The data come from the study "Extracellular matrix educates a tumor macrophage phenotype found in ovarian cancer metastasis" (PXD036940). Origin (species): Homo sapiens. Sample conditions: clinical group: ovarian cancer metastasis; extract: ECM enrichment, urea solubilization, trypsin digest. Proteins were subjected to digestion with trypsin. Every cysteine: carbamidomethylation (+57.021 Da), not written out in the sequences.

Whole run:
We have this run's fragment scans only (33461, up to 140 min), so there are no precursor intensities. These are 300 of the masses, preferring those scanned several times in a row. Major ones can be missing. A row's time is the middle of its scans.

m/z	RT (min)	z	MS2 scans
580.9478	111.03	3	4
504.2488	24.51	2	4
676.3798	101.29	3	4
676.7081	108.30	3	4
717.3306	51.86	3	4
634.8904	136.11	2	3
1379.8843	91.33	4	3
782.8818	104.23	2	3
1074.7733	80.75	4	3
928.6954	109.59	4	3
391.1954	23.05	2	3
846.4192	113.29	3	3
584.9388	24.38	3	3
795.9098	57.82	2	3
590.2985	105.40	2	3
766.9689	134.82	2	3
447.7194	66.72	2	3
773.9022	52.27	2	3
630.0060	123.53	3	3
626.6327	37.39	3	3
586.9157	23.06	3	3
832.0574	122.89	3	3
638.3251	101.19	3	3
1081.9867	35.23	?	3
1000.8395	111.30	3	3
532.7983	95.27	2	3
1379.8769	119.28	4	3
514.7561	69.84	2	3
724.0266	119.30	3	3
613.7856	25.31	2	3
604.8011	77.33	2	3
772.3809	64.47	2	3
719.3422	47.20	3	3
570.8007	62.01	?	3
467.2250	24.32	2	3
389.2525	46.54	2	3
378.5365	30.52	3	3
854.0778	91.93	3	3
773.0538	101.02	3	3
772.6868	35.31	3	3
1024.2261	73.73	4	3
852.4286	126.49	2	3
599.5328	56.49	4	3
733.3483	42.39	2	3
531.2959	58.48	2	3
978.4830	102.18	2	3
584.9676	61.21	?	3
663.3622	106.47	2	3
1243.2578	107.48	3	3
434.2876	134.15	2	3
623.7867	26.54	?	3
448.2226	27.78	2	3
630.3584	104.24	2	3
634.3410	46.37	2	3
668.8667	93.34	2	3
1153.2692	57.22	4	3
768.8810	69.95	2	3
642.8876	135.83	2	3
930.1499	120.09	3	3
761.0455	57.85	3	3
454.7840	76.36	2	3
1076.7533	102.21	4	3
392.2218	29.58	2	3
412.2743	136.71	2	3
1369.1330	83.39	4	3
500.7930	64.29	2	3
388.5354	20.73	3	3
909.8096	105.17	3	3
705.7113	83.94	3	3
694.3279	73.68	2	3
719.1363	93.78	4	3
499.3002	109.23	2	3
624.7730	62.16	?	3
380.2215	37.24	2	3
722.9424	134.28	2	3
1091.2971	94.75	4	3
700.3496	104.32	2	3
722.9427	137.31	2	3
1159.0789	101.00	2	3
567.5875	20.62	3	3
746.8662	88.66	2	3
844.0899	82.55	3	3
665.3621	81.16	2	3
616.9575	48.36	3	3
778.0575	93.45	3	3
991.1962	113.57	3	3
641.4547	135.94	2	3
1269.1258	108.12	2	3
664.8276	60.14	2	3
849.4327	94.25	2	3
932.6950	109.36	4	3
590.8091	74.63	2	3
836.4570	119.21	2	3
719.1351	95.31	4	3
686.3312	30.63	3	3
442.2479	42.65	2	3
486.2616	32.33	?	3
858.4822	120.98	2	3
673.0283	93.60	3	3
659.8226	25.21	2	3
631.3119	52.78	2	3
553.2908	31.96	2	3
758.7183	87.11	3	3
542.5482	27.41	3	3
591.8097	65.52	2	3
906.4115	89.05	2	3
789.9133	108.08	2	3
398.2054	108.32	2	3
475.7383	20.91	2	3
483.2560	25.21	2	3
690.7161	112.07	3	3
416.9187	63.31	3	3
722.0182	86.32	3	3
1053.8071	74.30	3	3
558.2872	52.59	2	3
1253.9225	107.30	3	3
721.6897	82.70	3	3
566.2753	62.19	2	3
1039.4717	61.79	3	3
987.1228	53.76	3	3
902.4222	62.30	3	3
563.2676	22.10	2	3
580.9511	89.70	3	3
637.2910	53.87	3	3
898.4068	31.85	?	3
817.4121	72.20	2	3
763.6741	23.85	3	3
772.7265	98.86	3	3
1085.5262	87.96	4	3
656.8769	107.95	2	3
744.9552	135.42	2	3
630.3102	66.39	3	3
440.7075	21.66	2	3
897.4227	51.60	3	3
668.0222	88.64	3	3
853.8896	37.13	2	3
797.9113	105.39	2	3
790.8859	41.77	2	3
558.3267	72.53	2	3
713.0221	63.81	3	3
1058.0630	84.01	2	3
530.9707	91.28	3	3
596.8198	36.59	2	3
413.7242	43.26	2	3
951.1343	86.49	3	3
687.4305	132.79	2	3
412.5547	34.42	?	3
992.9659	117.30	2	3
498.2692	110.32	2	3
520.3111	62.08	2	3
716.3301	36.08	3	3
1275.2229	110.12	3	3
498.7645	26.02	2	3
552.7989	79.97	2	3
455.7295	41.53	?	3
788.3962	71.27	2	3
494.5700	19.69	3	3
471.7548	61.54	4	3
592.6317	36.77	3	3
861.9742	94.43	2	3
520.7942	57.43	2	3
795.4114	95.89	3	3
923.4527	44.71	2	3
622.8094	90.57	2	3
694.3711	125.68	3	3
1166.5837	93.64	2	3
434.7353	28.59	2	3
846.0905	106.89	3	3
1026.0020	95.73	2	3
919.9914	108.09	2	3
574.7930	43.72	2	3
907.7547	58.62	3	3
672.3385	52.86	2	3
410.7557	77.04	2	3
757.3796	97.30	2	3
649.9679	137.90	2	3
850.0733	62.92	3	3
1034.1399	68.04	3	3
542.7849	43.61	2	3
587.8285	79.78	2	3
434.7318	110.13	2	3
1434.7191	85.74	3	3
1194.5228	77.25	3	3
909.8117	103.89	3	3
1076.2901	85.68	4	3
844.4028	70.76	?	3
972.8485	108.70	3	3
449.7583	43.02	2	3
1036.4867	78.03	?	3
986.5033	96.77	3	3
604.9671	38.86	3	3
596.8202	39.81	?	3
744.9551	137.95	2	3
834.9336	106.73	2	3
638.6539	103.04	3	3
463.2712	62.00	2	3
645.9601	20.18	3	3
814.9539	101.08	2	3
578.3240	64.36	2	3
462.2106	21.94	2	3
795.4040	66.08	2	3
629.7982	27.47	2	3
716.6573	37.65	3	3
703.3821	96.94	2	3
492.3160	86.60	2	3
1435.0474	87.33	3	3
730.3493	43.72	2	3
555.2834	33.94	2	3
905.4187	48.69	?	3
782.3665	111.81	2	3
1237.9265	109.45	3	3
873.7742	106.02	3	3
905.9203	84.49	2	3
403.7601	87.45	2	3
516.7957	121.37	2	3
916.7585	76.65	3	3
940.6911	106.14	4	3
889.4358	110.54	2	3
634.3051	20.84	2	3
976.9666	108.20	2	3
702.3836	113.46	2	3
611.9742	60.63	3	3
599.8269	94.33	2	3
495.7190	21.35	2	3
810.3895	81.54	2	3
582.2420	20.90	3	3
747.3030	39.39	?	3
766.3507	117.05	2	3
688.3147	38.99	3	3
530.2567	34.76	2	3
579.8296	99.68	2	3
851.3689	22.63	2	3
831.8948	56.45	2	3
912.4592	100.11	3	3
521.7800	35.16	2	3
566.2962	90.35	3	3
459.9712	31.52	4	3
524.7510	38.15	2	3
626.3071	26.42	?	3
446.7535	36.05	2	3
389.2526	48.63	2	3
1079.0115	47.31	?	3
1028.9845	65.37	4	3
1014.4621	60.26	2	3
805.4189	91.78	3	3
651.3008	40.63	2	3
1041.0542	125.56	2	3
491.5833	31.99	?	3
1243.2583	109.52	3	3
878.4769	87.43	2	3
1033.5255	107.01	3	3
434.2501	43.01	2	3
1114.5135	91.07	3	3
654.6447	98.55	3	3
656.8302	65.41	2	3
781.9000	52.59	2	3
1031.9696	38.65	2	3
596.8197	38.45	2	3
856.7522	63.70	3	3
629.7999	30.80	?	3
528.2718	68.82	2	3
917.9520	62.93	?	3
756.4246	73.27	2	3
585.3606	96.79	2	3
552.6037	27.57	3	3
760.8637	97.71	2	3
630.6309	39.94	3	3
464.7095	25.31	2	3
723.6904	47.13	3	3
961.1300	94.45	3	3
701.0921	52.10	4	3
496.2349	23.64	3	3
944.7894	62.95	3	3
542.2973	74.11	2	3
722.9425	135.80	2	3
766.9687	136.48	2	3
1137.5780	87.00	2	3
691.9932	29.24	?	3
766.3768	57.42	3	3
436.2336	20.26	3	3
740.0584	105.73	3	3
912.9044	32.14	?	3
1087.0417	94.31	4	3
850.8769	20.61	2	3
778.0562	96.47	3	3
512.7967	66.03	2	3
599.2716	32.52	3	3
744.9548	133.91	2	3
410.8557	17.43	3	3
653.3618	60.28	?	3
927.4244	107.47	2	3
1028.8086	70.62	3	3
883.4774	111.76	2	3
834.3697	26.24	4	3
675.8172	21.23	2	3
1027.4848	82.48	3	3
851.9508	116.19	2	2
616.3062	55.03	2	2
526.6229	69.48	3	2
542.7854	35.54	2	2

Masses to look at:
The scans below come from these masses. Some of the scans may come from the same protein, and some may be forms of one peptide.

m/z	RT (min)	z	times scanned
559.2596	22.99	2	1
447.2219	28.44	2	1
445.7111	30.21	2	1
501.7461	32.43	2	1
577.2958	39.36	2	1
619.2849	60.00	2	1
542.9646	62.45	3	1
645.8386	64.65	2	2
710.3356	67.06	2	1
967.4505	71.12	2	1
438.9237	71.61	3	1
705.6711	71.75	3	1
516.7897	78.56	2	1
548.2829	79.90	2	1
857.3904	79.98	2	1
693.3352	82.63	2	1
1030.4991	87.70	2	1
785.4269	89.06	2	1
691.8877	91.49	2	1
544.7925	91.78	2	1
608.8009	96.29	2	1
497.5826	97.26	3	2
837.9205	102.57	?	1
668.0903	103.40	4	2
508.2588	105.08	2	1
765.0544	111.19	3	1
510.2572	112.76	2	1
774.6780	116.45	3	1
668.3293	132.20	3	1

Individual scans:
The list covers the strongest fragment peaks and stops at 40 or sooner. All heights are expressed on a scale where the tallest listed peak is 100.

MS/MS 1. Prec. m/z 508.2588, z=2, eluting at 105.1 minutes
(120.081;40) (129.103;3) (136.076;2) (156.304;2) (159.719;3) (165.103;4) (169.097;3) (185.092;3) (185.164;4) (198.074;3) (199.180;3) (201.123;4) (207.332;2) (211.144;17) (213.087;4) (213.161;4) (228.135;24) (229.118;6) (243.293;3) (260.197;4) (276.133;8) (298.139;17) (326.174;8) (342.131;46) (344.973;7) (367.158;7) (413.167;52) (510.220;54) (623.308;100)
Ion assignments: 120.081: imm. F | 169.097: int(AP) | 185.092: a2 | 211.144: int(PI) | 213.087: b2 | 228.135: y2-H2O | 229.118: y2-NH3 | 276.133: int(FQ) | 298.139: int(PEA) | 342.131: b3 | 413.167: b4 | 510.220: b5 | 623.308: b6
Peptide: DPEAPIFQV (0.95)

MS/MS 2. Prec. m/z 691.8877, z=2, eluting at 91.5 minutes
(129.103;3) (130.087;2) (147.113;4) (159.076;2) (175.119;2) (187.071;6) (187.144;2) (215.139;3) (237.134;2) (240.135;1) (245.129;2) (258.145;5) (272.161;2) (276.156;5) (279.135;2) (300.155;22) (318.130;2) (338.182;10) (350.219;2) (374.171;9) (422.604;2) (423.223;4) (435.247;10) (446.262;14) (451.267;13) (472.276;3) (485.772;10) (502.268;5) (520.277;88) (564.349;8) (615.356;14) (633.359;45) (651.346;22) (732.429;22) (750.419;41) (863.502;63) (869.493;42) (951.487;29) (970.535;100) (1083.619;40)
Ion assignments: 129.103: y1-H2O | 130.087: y1-NH3 | 147.113: y1 | 159.076: a2 | 187.071: b2 | 187.144: int(IT-CO) | 215.139: int(IT) | 237.134: int(HV) | 245.129: int(PF) | 258.145: y2-H2O | 272.161: a3 | 276.156: y2 | 300.155: b3 | 338.182: int(THV) | 350.219: int(HVL) | 374.171: int(PFE) | 423.223: y3 | 435.247: y7++ | 451.267: int(ITHV) | 485.772: y8++ | 502.268: y4-H2O | 520.277: y4 | 615.356: y5-H2O | 633.359: y5 | 651.346: b6 | 732.429: y6 | 750.419: b7 | 863.502: b8 | 869.493: y7 | 970.535: y8 | 1083.619: y9
Peptide: DALITHVLPFEK (0.99)

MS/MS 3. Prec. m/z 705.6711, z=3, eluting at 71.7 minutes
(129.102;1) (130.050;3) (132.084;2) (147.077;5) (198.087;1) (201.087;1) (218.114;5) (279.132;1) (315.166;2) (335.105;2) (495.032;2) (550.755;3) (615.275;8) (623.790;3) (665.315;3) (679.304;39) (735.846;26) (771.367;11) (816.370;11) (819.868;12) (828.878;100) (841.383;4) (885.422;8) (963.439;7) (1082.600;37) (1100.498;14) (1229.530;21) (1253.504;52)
Ion assignments: 130.050: y1-NH3 | 147.077: y1 | 201.087: y2-NH3 | 218.114: y2 | 550.755: b10++ | 615.275: b11++ | 679.304: b12++ | 735.846: b13++ | 771.367: b14++ | 816.370: b8 | 819.868: b15-H2O++ | 828.878: b15++ | 885.422: b16++ | 963.439: b9 | 1100.498: b10
Peptide: KLEGDASDFHEQIADLQAQ (0.99)

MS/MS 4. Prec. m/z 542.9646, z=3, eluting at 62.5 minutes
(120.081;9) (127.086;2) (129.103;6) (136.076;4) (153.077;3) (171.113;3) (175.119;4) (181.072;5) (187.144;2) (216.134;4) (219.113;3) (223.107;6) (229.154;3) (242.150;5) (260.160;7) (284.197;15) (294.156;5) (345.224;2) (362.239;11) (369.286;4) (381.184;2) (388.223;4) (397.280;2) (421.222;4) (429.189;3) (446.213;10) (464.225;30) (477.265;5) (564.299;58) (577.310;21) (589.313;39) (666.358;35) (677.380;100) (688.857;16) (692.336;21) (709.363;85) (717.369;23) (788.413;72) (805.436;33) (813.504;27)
Ion assignments: 129.103: y1-H2O | 153.077: a1 | 181.072: b1 | 216.134: int(SK) | 242.150: int(IQ) | 294.156: b2 | 362.239: y3 | 381.184: b3 | 464.225: b4-H2O | 477.265: y4 | 564.299: y5 | 577.310: b5-H2O | 677.380: y6 | 692.336: b6-NH3 | 709.363: b6 | 788.413: y7-NH3 | 805.436: y7
Peptide: (carb)-HISTLNIQLSDSKK (0.90)

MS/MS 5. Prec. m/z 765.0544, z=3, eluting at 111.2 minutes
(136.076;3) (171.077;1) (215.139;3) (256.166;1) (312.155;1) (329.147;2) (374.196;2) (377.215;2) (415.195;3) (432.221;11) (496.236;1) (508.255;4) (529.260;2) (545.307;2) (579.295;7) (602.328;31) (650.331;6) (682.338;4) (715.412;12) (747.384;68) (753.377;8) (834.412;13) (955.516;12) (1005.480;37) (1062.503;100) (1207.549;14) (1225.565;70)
Ion assignments: 136.076: imm. Y | 215.139: a2 | 256.166: int(ALA) | 312.155: b3-H2O | 329.147: int(QEA) | 374.196: y7++ | 377.215: y3 | 508.255: y4 | 579.295: y5 | 650.331: y6 | 682.338: b6-H2O | 747.384: y7 | 753.377: b7-H2O | 834.412: y8 | 955.516: b9 | 1005.480: y10 | 1062.503: y11 | 1207.549: y12-H2O | 1225.565: y12
Peptide: EISLQEALAIYGGNSPAAMTTR (0.90)

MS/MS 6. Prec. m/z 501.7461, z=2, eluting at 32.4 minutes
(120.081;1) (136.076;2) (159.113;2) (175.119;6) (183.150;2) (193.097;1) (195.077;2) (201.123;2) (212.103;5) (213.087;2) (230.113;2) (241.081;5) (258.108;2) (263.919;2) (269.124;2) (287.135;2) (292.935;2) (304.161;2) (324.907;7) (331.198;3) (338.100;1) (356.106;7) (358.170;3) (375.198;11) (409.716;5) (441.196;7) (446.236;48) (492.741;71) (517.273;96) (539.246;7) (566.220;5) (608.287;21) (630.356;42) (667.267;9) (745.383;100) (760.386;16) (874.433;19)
Ion assignments: 175.119: y1 | 230.113: a2 | 241.081: b2-NH3 | 258.108: b2 | 287.135: y2-NH3 | 304.161: y2 | 356.106: b3-NH3 | 358.170: y3-NH3 | 375.198: y3 | 446.236: y4 | 492.741: p-H2O++ | 517.273: y5 | 539.246: b5-H2O | 630.356: y6 | 745.383: y7 | 874.433: y8
Peptide: QEDLAAAER (0.99)

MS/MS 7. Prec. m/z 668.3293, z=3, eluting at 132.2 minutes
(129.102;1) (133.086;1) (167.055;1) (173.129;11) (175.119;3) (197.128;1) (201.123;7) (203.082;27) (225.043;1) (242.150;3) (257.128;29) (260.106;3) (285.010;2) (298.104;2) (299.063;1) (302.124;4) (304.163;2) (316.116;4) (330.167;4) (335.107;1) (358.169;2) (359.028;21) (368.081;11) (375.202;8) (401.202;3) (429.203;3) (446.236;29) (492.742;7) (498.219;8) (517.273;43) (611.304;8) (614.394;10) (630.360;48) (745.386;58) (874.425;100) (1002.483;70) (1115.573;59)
Compared with scan 6, this peptide measures about 1000.49 Da heavier. Shared peaks include scan 6's y1, y2, y3, y4, y5, y6, y7 and y8.
Ion assignments: 173.129: a2 | 175.119: y1 | 201.123: b2 | 242.150: int(QL) | 260.106: int(MQ) | 298.104: int(EAD-H2O) | 304.163: y2 | 316.116: int(EAD) | 330.167: b3 | 358.169: y3-NH3 | 375.202: y3 | 401.202: b4 | 429.203: y4-NH3 | 446.236: y4 | 492.742: y9-H2O++ | 498.219: b5-H2O | 517.273: y5 | 611.304: b6-H2O | 630.360: y6 | 745.386: y7 | 874.425: y8 | 1002.483: y9 | 1115.573: y10
Peptide: SLEADLMQLQEDLAAAER (0.99)

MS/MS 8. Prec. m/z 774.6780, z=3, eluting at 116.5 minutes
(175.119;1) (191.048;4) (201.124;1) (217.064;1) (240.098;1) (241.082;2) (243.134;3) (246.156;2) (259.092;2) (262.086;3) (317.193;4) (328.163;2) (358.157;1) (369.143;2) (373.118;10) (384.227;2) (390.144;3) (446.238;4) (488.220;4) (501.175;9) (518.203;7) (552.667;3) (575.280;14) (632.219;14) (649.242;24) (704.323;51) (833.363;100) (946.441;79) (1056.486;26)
Ion assignments: 175.119: y1 | 191.048: b1 | 241.082: int(EE-H2O) | 243.134: int(LE) | 246.156: y2 | 259.092: int(EE) | 262.086: b2 | 317.193: y3 | 328.163: int(AQQ) | 373.118: b3-NH3 | 390.144: b3 | 446.238: y4 | 488.220: int(QMLD) | 501.175: b4-NH3 | 518.203: b4 | 575.280: y5 | 632.219: b5-NH3 | 649.242: b5 | 704.323: y6 | 833.363: y7 | 946.441: y8 | 1056.486: y9-H2O
Peptide: (carb)-M(ox)AQQMLDLEEQLEEEEAAR (0.90)

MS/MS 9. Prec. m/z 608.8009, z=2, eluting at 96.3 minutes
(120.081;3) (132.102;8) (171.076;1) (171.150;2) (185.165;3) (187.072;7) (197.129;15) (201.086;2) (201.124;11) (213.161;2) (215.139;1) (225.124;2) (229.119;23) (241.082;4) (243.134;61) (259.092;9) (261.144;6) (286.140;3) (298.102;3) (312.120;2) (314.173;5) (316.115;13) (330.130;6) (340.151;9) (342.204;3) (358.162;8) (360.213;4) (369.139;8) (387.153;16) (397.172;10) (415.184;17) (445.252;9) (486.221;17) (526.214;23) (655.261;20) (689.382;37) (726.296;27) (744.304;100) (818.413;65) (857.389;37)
Ion assignments: 132.102: y1 | 185.165: int(IV-CO) | 187.072: int(GE) | 201.086: int(EA) | 201.124: int(EV-CO) | 213.161: int(IV) | 229.119: int(EV) | 241.082: b2-H2O | 243.134: y2-H2O | 259.092: b2 | 261.144: y2 | 286.140: int(EVG) | 298.102: int(GEE-H2O) | 312.120: int(EEA-H2O) | 314.173: int(EAI) | 316.115: int(GEE) | 330.130: int(EEA) | 340.151: b3-H2O | 342.204: y3-H2O | 358.162: b3 | 360.213: y3 | 387.153: int(GEEA) | 397.172: b4-H2O | 415.184: b4 | 526.214: b5-H2O | 655.261: b6-H2O | 726.296: b7-H2O | 744.304: b7 | 857.389: b8
Peptide: EEVGEEAIVEL (0.99)

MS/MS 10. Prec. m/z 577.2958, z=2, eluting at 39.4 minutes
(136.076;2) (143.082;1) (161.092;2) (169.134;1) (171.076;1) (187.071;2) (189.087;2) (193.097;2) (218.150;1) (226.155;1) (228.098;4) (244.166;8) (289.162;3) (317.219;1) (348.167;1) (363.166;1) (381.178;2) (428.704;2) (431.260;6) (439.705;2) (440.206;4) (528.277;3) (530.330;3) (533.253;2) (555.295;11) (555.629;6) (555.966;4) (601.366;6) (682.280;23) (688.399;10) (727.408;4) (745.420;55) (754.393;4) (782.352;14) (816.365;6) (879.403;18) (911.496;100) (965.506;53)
Ion assignments: 136.076: imm. Y | 161.092: a2 | 171.076: b2-H2O | 189.087: b2 | 218.150: y2 | 228.098: b3-H2O | 317.219: y3 | 431.260: y4 | 530.330: y5 | 601.366: y6 | 688.399: y7 | 727.408: y8-H2O | 745.420: y8 | 965.506: y10
Peptide: STGYGSAVNVAK (0.99)

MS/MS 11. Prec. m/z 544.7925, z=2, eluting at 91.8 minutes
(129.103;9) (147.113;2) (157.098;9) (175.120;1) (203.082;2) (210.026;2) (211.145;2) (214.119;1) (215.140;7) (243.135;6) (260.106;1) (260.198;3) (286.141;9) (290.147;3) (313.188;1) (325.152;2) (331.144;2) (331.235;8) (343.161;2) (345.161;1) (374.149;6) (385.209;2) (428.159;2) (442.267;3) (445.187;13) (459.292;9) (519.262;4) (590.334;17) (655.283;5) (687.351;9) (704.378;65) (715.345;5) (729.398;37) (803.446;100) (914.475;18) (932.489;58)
Ion assignments: 129.103: a1 | 147.113: y1 | 157.098: b1 | 214.119: int(VN) | 260.106: int(MQ) | 260.198: y2 | 286.141: b2 | 313.188: int(QAL) | 325.152: int(EVN-H2O) | 331.144: int(MQA) | 331.235: y3 | 343.161: int(EVN) | 345.161: int(VNM) | 374.149: int(NMQ) | 385.209: b3 | 442.267: y4-NH3 | 445.187: int(NMQA) | 459.292: y4 | 590.334: y5 | 687.351: y6-NH3 | 704.378: y6 | 803.446: y7 | 914.475: y8-H2O | 932.489: y8
Peptide: (carb)-LEVNMQALK (0.85) or other (0.15)

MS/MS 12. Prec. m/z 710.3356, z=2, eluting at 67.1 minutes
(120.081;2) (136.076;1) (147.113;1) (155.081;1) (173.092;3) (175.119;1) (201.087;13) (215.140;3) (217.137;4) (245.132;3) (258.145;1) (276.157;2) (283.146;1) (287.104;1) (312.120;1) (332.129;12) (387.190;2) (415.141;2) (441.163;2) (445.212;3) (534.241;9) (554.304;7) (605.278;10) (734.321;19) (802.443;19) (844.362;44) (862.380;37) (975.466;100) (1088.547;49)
Ion assignments: 147.113: y1 | 173.092: a2 | 201.087: b2 | 217.137: int(ML-CO) | 245.132: int(ML) | 258.145: y2-H2O | 276.157: y2 | 332.129: b3 | 387.190: y3-H2O | 445.212: b4 | 534.241: y4 | 605.278: y5 | 734.321: y6 | 844.362: y7-H2O | 862.380: y7 | 975.466: y8 | 1088.547: y9
Peptide: AEMLLQEAEEEK (0.99)

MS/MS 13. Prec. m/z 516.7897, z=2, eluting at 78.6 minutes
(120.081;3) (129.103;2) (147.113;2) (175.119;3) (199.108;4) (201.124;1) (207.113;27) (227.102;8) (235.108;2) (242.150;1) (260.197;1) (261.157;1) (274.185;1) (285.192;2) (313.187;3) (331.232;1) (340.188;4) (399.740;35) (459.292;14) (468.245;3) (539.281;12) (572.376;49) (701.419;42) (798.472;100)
Ion assignments: 120.081: imm. F | 129.103: y1-H2O | 147.113: y1 | 199.108: int(PE-CO) | 207.113: a2 | 227.102: int(PE) | 235.108: b2 | 242.150: int(LGA) | 260.197: y2 | 313.187: int(LGAA) | 331.232: y3 | 340.188: int(PEL) | 399.740: y8++ | 459.292: y5 | 468.245: int(PELGA) | 539.281: int(PELGAA) | 572.376: y6 | 701.419: y7 | 798.472: y8
Peptide: SFPELGAALK (0.99)

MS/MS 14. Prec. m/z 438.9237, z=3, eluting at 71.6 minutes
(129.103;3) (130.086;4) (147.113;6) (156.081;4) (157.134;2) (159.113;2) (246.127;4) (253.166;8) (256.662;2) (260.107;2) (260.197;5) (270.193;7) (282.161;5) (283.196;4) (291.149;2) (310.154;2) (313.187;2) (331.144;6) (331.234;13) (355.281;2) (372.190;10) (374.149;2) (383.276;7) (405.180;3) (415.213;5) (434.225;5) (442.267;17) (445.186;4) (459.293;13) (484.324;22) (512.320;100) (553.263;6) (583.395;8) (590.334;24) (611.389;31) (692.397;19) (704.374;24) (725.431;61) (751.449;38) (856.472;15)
Relative to scan 11, the neutral mass is about 226.18 Da heavier. The peaks in common include that scan's y1, y2, y3, y4, y5 and y6. Moved by the same mass: that scan's b1 to 383.276 (b3 here), b2 to 512.320 (b4 here), b3 to 611.389 (b5 here).
Ion assignments: 129.103: y1-H2O | 130.086: y1-NH3 | 147.113: y1 | 253.166: b2-NH3 | 256.662: b4++ | 260.107: int(MQ) | 260.197: y2 | 270.193: b2 | 313.187: int(QAL) | 331.144: int(MQA) | 331.234: y3 | 355.281: a3 | 374.149: int(NMQ) | 383.276: b3 | 442.267: y4-NH3 | 445.186: int(NMQA) | 459.293: y4 | 484.324: a4 | 512.320: b4 | 583.395: a5 | 590.334: y5 | 611.389: b5 | 704.374: y6 | 725.431: b6 | 856.472: b7
Peptide: LRLEVNMQALK (0.99)

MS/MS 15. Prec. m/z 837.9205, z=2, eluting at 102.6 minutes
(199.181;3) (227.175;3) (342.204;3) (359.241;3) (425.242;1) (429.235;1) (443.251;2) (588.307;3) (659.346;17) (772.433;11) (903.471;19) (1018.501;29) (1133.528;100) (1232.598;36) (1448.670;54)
Ion assignments: 199.181: a2 | 227.175: b2 | 342.204: b3 | 359.241: y3 | 425.242: b4-H2O | 429.235: int(LDTV) | 443.251: b4 | 588.307: y5 | 659.346: y6 | 772.433: y7 | 903.471: y8 | 1018.501: y9 | 1133.528: y10 | 1232.598: y11 | 1448.670: y13
Peptide: LLDTVDDMLANDIAR (0.99)

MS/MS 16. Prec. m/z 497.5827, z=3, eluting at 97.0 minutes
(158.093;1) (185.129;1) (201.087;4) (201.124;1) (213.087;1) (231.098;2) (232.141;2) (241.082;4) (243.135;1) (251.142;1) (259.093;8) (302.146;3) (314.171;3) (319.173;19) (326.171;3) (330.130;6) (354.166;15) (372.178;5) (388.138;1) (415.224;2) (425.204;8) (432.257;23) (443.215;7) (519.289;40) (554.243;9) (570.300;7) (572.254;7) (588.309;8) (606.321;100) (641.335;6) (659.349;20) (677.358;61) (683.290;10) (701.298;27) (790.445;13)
Ion assignments: 158.093: y1-NH3 | 185.129: int(LA) | 201.087: int(AE) | 201.124: int(SL) | 231.098: a2 | 232.141: y2 | 241.082: b2-H2O | 243.135: int(EL) | 251.142: y5-H2O++ | 259.093: b2 | 302.146: y3-NH3 | 314.171: int(ELA) | 319.173: y3 | 330.130: int(AEE) | 354.166: b3-H2O | 372.178: b3 | 425.204: b4-H2O | 432.257: y4 | 443.215: b4 | 519.289: y5 | 554.243: b5-H2O | 572.254: b5 | 588.309: y6-H2O | 606.321: y6 | 659.349: y7-H2O | 677.358: y7 | 683.290: b6-H2O | 701.298: b6 | 790.445: y8
Peptide: EELAEELASSLSGR (0.99)

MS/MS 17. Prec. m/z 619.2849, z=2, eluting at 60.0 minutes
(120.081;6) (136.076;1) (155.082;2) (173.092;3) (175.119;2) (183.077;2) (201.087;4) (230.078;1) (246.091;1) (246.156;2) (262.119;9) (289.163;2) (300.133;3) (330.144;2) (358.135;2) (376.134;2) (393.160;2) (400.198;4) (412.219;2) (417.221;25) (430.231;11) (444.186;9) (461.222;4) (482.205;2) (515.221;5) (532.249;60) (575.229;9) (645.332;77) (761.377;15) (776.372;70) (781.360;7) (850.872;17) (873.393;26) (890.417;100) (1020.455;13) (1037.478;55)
Ion assignments: 120.081: imm. F | 173.092: a2 | 175.119: y1 | 183.077: b2-H2O | 201.087: b2 | 246.091: int(NM) | 262.119: int(FN) | 289.163: y2 | 330.144: b3-H2O | 358.135: int(DQN) | 393.160: int(FNM) | 400.198: y3-NH3 | 417.221: y3 | 444.186: b4-H2O | 515.221: y4-NH3 | 532.249: y4 | 575.229: b5-H2O | 645.332: y5 | 776.372: y6 | 873.393: y7-NH3 | 890.417: y7 | 1020.455: y8-NH3 | 1037.478: y8
Peptide: EAFNMIDQNR (0.99)

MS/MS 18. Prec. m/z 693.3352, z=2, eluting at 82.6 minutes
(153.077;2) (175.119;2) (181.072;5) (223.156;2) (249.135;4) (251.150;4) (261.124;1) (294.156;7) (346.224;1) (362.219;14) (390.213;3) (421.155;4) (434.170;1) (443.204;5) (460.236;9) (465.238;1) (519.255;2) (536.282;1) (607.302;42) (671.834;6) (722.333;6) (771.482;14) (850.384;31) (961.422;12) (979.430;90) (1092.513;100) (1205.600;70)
Ion assignments: 153.077: a1 | 175.119: y1 | 181.072: b1 | 294.156: b2 | 443.204: y4-NH3 | 460.236: y4 | 536.282: b4 | 607.302: y5 | 722.333: y6 | 850.384: y7 | 961.422: y8-H2O | 979.430: y8 | 1092.513: y9 | 1205.600: y10
Peptide: (carb)-HLIEQDFPGMR (0.90)

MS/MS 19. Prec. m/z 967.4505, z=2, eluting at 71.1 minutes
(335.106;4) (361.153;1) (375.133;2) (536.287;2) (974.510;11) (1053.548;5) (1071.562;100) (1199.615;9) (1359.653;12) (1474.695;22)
Ion assignments: 361.153: b3 | 375.133: int(CVD) | 536.287: y10++ | 974.510: y9 | 1053.548: y10-H2O | 1071.562: y10 | 1199.615: y11 | 1359.653: y12 | 1474.695: y13
Peptide: TVCVDCQPPAMNSVSLR (0.90)

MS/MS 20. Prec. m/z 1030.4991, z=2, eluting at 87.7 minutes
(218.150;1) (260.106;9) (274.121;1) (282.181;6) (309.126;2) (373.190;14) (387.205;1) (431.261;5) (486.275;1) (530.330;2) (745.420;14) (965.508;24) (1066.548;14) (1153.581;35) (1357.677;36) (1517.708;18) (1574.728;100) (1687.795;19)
Against scan 10, this peptide measures about 906.41 Da heavier. The peaks in common include that scan's y2, y4, y5, y8 and y10.
Ion assignments: 218.150: y2 | 260.106: b2 | 274.121: int(CL) | 373.190: b3 | 387.205: int(CLI) | 431.261: y4 | 486.275: b4 | 530.330: y5 | 745.420: y8 | 965.508: y10 | 1066.548: y11 | 1153.581: y12 | 1357.677: y14 | 1517.708: y15 | 1574.728: y16
Peptide: VCLIGCGFSTGYGSAVNVAK (0.99)

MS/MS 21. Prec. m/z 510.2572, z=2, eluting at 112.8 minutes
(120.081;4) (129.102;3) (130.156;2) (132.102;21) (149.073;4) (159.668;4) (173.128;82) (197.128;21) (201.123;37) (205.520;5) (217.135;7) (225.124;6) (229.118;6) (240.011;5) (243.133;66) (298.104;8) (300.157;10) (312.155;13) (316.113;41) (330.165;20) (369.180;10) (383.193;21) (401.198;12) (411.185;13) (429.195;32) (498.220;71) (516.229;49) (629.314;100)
Against scan 7, this peptide measures about 983.47 Da lighter. Shared peaks include scan 7's b2 and b3. Moved by the same mass: scan 7's y10 to 132.102 (y1 here).
Ion assignments: 132.102: y1 | 173.128: a2 | 201.123: b2 | 229.118: int(DL) | 243.133: y2-NH3 | 298.104: int(EAD-H2O) | 300.157: int(ADL) | 312.155: b3-H2O | 316.113: int(EAD) | 330.165: b3 | 383.193: b4-H2O | 429.195: int(LEAD) | 498.220: b5-H2O | 516.229: b5 | 629.314: b6
Peptide: SLEADLMQL (0.99)

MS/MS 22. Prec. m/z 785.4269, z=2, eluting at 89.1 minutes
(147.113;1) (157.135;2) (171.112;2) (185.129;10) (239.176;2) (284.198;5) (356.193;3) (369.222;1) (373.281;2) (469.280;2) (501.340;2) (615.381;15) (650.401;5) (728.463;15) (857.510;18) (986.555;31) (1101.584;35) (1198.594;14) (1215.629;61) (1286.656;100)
Ion assignments: 147.113: y1 | 157.135: a2 | 171.112: int(AV) | 185.129: b2 | 284.198: b3 | 356.193: int(LNQ) | 373.281: y3 | 469.280: b5 | 501.340: y4 | 615.381: y5 | 728.463: y6 | 857.510: y7 | 986.555: y8 | 1101.584: y9 | 1198.594: y10-NH3 | 1215.629: y10 | 1286.656: y11
Peptide: LAVANDEELNQLLK (0.99)

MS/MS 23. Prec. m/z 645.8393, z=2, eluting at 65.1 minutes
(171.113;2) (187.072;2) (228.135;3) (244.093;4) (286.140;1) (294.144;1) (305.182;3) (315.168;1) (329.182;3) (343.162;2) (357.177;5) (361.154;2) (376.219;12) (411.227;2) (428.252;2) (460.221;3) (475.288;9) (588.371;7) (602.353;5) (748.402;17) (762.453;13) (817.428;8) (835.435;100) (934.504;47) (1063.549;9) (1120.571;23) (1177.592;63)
Ion assignments: 171.113: b2 | 187.072: int(GE) | 228.135: b3 | 244.093: int(GGE) | 286.140: int(GEV) | 305.182: y3 | 329.182: a4 | 343.162: int(GGEV) | 357.177: b4 | 361.154: int(SCL) | 376.219: y4 | 460.221: int(VSCL) | 475.288: y5 | 588.371: y6 | 748.402: y7 | 817.428: y8-H2O | 835.435: y8 | 934.504: y9 | 1063.549: y10 | 1120.571: y11 | 1177.592: y12
Peptide: LGGEVSCLVAGTK (0.99)

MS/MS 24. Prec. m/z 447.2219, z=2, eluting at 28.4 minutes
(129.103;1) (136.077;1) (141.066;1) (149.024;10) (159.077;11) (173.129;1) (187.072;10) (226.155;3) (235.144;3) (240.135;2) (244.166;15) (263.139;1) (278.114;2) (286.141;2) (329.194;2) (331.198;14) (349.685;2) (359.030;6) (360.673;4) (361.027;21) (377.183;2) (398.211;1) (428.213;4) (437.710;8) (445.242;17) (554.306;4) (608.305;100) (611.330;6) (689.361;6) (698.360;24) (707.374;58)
Ion assignments: 129.103: y1-H2O | 136.077: imm. Y | 159.077: a2 | 187.072: b2 | 226.155: y2-H2O | 235.144: int(VY-CO) | 244.166: y2 | 263.139: int(VY) | 278.114: int(YN) | 286.141: b3 | 331.198: y3 | 377.183: int(VYN) | 428.213: y4-NH3 | 445.242: y4 | 608.305: y5 | 689.361: y6-H2O | 707.374: y6
Peptide: DAVYNSPK (0.99)

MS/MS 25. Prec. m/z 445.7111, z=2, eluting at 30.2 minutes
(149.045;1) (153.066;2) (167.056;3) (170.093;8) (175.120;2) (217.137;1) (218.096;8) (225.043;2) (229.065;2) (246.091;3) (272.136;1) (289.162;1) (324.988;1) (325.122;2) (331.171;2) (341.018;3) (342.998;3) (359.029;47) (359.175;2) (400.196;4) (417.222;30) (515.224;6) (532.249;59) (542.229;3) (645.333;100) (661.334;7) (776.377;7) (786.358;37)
Compared with scan 17, this peptide measures about 347.15 Da lighter. The peaks in common include scan 17's y1, y2, y3, y4, y5 and y6.
Ion assignments: 175.120: y1 | 218.096: a2 | 229.065: b2-NH3 | 246.091: b2 | 272.136: y2-NH3 | 289.162: y2 | 359.175: b3 | 400.196: y3-NH3 | 417.222: y3 | 515.224: y4-NH3 | 532.249: y4 | 645.333: y5 | 776.377: y6
Peptide: NMIDQNR (0.99)

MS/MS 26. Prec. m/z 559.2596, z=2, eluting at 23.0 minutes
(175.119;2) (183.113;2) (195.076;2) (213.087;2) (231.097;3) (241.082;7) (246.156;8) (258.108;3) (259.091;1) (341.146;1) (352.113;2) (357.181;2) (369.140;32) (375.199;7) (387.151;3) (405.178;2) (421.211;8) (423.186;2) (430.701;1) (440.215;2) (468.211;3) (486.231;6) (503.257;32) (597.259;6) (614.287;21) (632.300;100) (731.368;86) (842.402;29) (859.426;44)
Ion assignments: 175.119: y1 | 231.097: a2 | 241.082: b2-H2O | 246.156: y2 | 258.108: int(EQ) | 259.091: b2 | 369.140: b3-H2O | 375.199: y3 | 387.151: b3 | 421.211: y7-H2O++ | 468.211: b4-H2O | 486.231: y4-NH3 | 503.257: y4 | 614.287: y5-H2O | 632.300: y5 | 731.368: y6 | 842.402: y7-NH3 | 859.426: y7
Peptide: EEQVEQEAR (0.99)

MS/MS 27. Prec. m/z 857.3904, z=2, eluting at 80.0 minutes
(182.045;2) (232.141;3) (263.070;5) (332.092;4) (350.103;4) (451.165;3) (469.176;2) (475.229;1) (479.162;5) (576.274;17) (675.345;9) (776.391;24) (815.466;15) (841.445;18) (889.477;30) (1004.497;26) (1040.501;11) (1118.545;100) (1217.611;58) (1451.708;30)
Ion assignments: 232.141: y2 | 263.070: b2 | 332.092: b3-H2O | 350.103: b3 | 475.229: y4 | 479.162: b4-H2O | 576.274: y5 | 675.345: y6 | 776.391: y7 | 889.477: y8 | 1004.497: y9 | 1118.545: y10 | 1217.611: y11 | 1451.708: y13
Peptide: N(deam)M(ox)SFVNDLTVTQDGR (0.90)

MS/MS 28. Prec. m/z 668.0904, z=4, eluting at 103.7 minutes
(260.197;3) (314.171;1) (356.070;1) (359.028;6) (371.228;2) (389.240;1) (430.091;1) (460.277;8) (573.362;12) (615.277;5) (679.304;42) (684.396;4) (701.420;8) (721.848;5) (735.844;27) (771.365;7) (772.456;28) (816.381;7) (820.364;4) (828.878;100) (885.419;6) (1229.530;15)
Compared with scan 3, the neutral mass is about 554.34 Da heavier. Recurring here: that scan's b8, b11++, b12++, b13++, b14++, b15++ and b16++. Moved by the same mass: scan 3's y1 to 701.420 (y6 here), y2 to 772.456 (y7 here).
Ion assignments: 260.197: y2 | 314.171: int(IAE) | 371.228: b3 | 389.240: y3 | 460.277: y4 | 573.362: y5 | 615.277: b11++ | 679.304: b12++ | 684.396: y6-NH3 | 701.420: y6 | 735.844: b13++ | 771.365: b14++ | 772.456: y7 | 816.381: b8 | 820.364: b15-NH3++ | 828.878: b15++ | 885.419: b16++ | 1229.530: b11
Peptide: KLEGDASDFHEQIADLQAQIAELK (0.99)

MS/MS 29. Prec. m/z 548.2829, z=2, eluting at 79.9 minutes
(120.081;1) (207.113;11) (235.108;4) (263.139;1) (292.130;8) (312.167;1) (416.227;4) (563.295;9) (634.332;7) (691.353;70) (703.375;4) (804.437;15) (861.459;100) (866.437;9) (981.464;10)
Ion assignments: 120.081: imm. F | 207.113: a2 | 235.108: b2 | 292.130: b3 | 312.167: y3-NH3 | 416.227: y4 | 563.295: y5 | 634.332: y6 | 691.353: y7 | 804.437: y8 | 861.459: y9
Peptide: SFGLGAFSGPR (0.99)

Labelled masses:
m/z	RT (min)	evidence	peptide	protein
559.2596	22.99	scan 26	EEQVEQEAR	MYH11
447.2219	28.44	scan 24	DAVYNSPK	OLFML1
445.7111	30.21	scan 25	NMIDQNR	MYL9 (or a close relative)
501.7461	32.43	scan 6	QEDLAAAER	MYH11
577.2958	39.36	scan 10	STGYGSAVNVAK	ADH1B (or a close relative)
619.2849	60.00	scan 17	EAFNMIDQNR	MYL9 (or a close relative)
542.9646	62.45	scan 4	(carb)-HISTLNIQLSDSKK	MYH11
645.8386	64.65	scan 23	LGGEVSCLVAGTK	ETFA
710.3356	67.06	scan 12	AEMLLQEAEEEK	OLFML1
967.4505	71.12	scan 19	TVCVDCQPPAMNSVSLR	SBSPON
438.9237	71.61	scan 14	LRLEVNMQALK	MYH11
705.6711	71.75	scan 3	KLEGDASDFHEQIADLQAQ	MYH11
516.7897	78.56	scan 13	SFPELGAALK	SDR39U1
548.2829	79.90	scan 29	SFGLGAFSGPR	AOC3
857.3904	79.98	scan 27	N(deam)M(ox)SFVNDLTVTQDGR	APMAP
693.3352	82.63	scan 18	(carb)-HLIEQDFPGMR	EHD1
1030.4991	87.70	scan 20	VCLIGCGFSTGYGSAVNVAK	ADH1B (or a close relative)
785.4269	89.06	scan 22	LAVANDEELNQLLK	MACROH2A1 (or a close relative)
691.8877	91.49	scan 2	DALITHVLPFEK	ADH1B (or a close relative)
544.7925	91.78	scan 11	(carb)-LEVNMQALK	MYH11
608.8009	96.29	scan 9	EEVGEEAIVEL	MYH9
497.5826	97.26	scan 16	EELAEELASSLSGR	MYH11
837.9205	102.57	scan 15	LLDTVDDMLANDIAR	EHD1
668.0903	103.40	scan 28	KLEGDASDFHEQIADLQAQIAELK	MYH11
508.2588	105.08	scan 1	DPEAPIFQV	ETFA
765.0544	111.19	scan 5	EISLQEALAIYGGNSPAAMTTR	AOC3
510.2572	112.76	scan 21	SLEADLMQL	MYH11
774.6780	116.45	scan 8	(carb)-M(ox)AQQMLDLEEQLEEEEAAR	MYH11
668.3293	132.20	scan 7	SLEADLMQLQEDLAAAER	MYH11

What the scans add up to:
- Scans 1 and 23: 2 peptides of Electron transfer flavoprotein subunit alpha, mitochondrial (ETFA, P13804). These scans cover residues 47-59 and 302-310 of its 333 residues.
- Scans 2, 10 and 20: 3 peptides of All-trans-retinol dehydrogenase [NAD(+)] ADH1B (ADH1B, P00325). These scans cover residues 170-189 and 344-355 of its 375 residues. Each could also come from a close relative.
- Scans 3, 4, 6, 7, 8, 11, 14, 16, 21, 26 and 28: 11 peptides of Myosin-11 (MYH11, P35749). These scans cover residues 948-966, 1059-1082, 1365-1378, 1563-1573, 1684-1701, 1711-1724 and 1827-1835 of its 1972 residues.
- Scans 5 and 29: 2 peptides of Amine oxidase [copper-containing] 3 (AOC3, Q16853). These scans cover residues 338-348 and 362-383 of its 763 residues.
- Scans 12 and 24: 2 peptides of Olfactomedin-like protein 1 (OLFML1, Q6UWY5). These scans cover residues 120-131 and 167-174 of its 402 residues.
- Scans 15 and 18: 2 peptides of EH domain-containing protein 1 (EHD1, Q9H4M9). These scans cover residues 77-87 and 378-392 of its 534 residues.
- Scans 17 and 25: 2 peptides of Myosin regulatory light polypeptide 9 (MYL9, P24844). These scans cover residues 36-45 of its 172 residues. Each could also come from a close relative.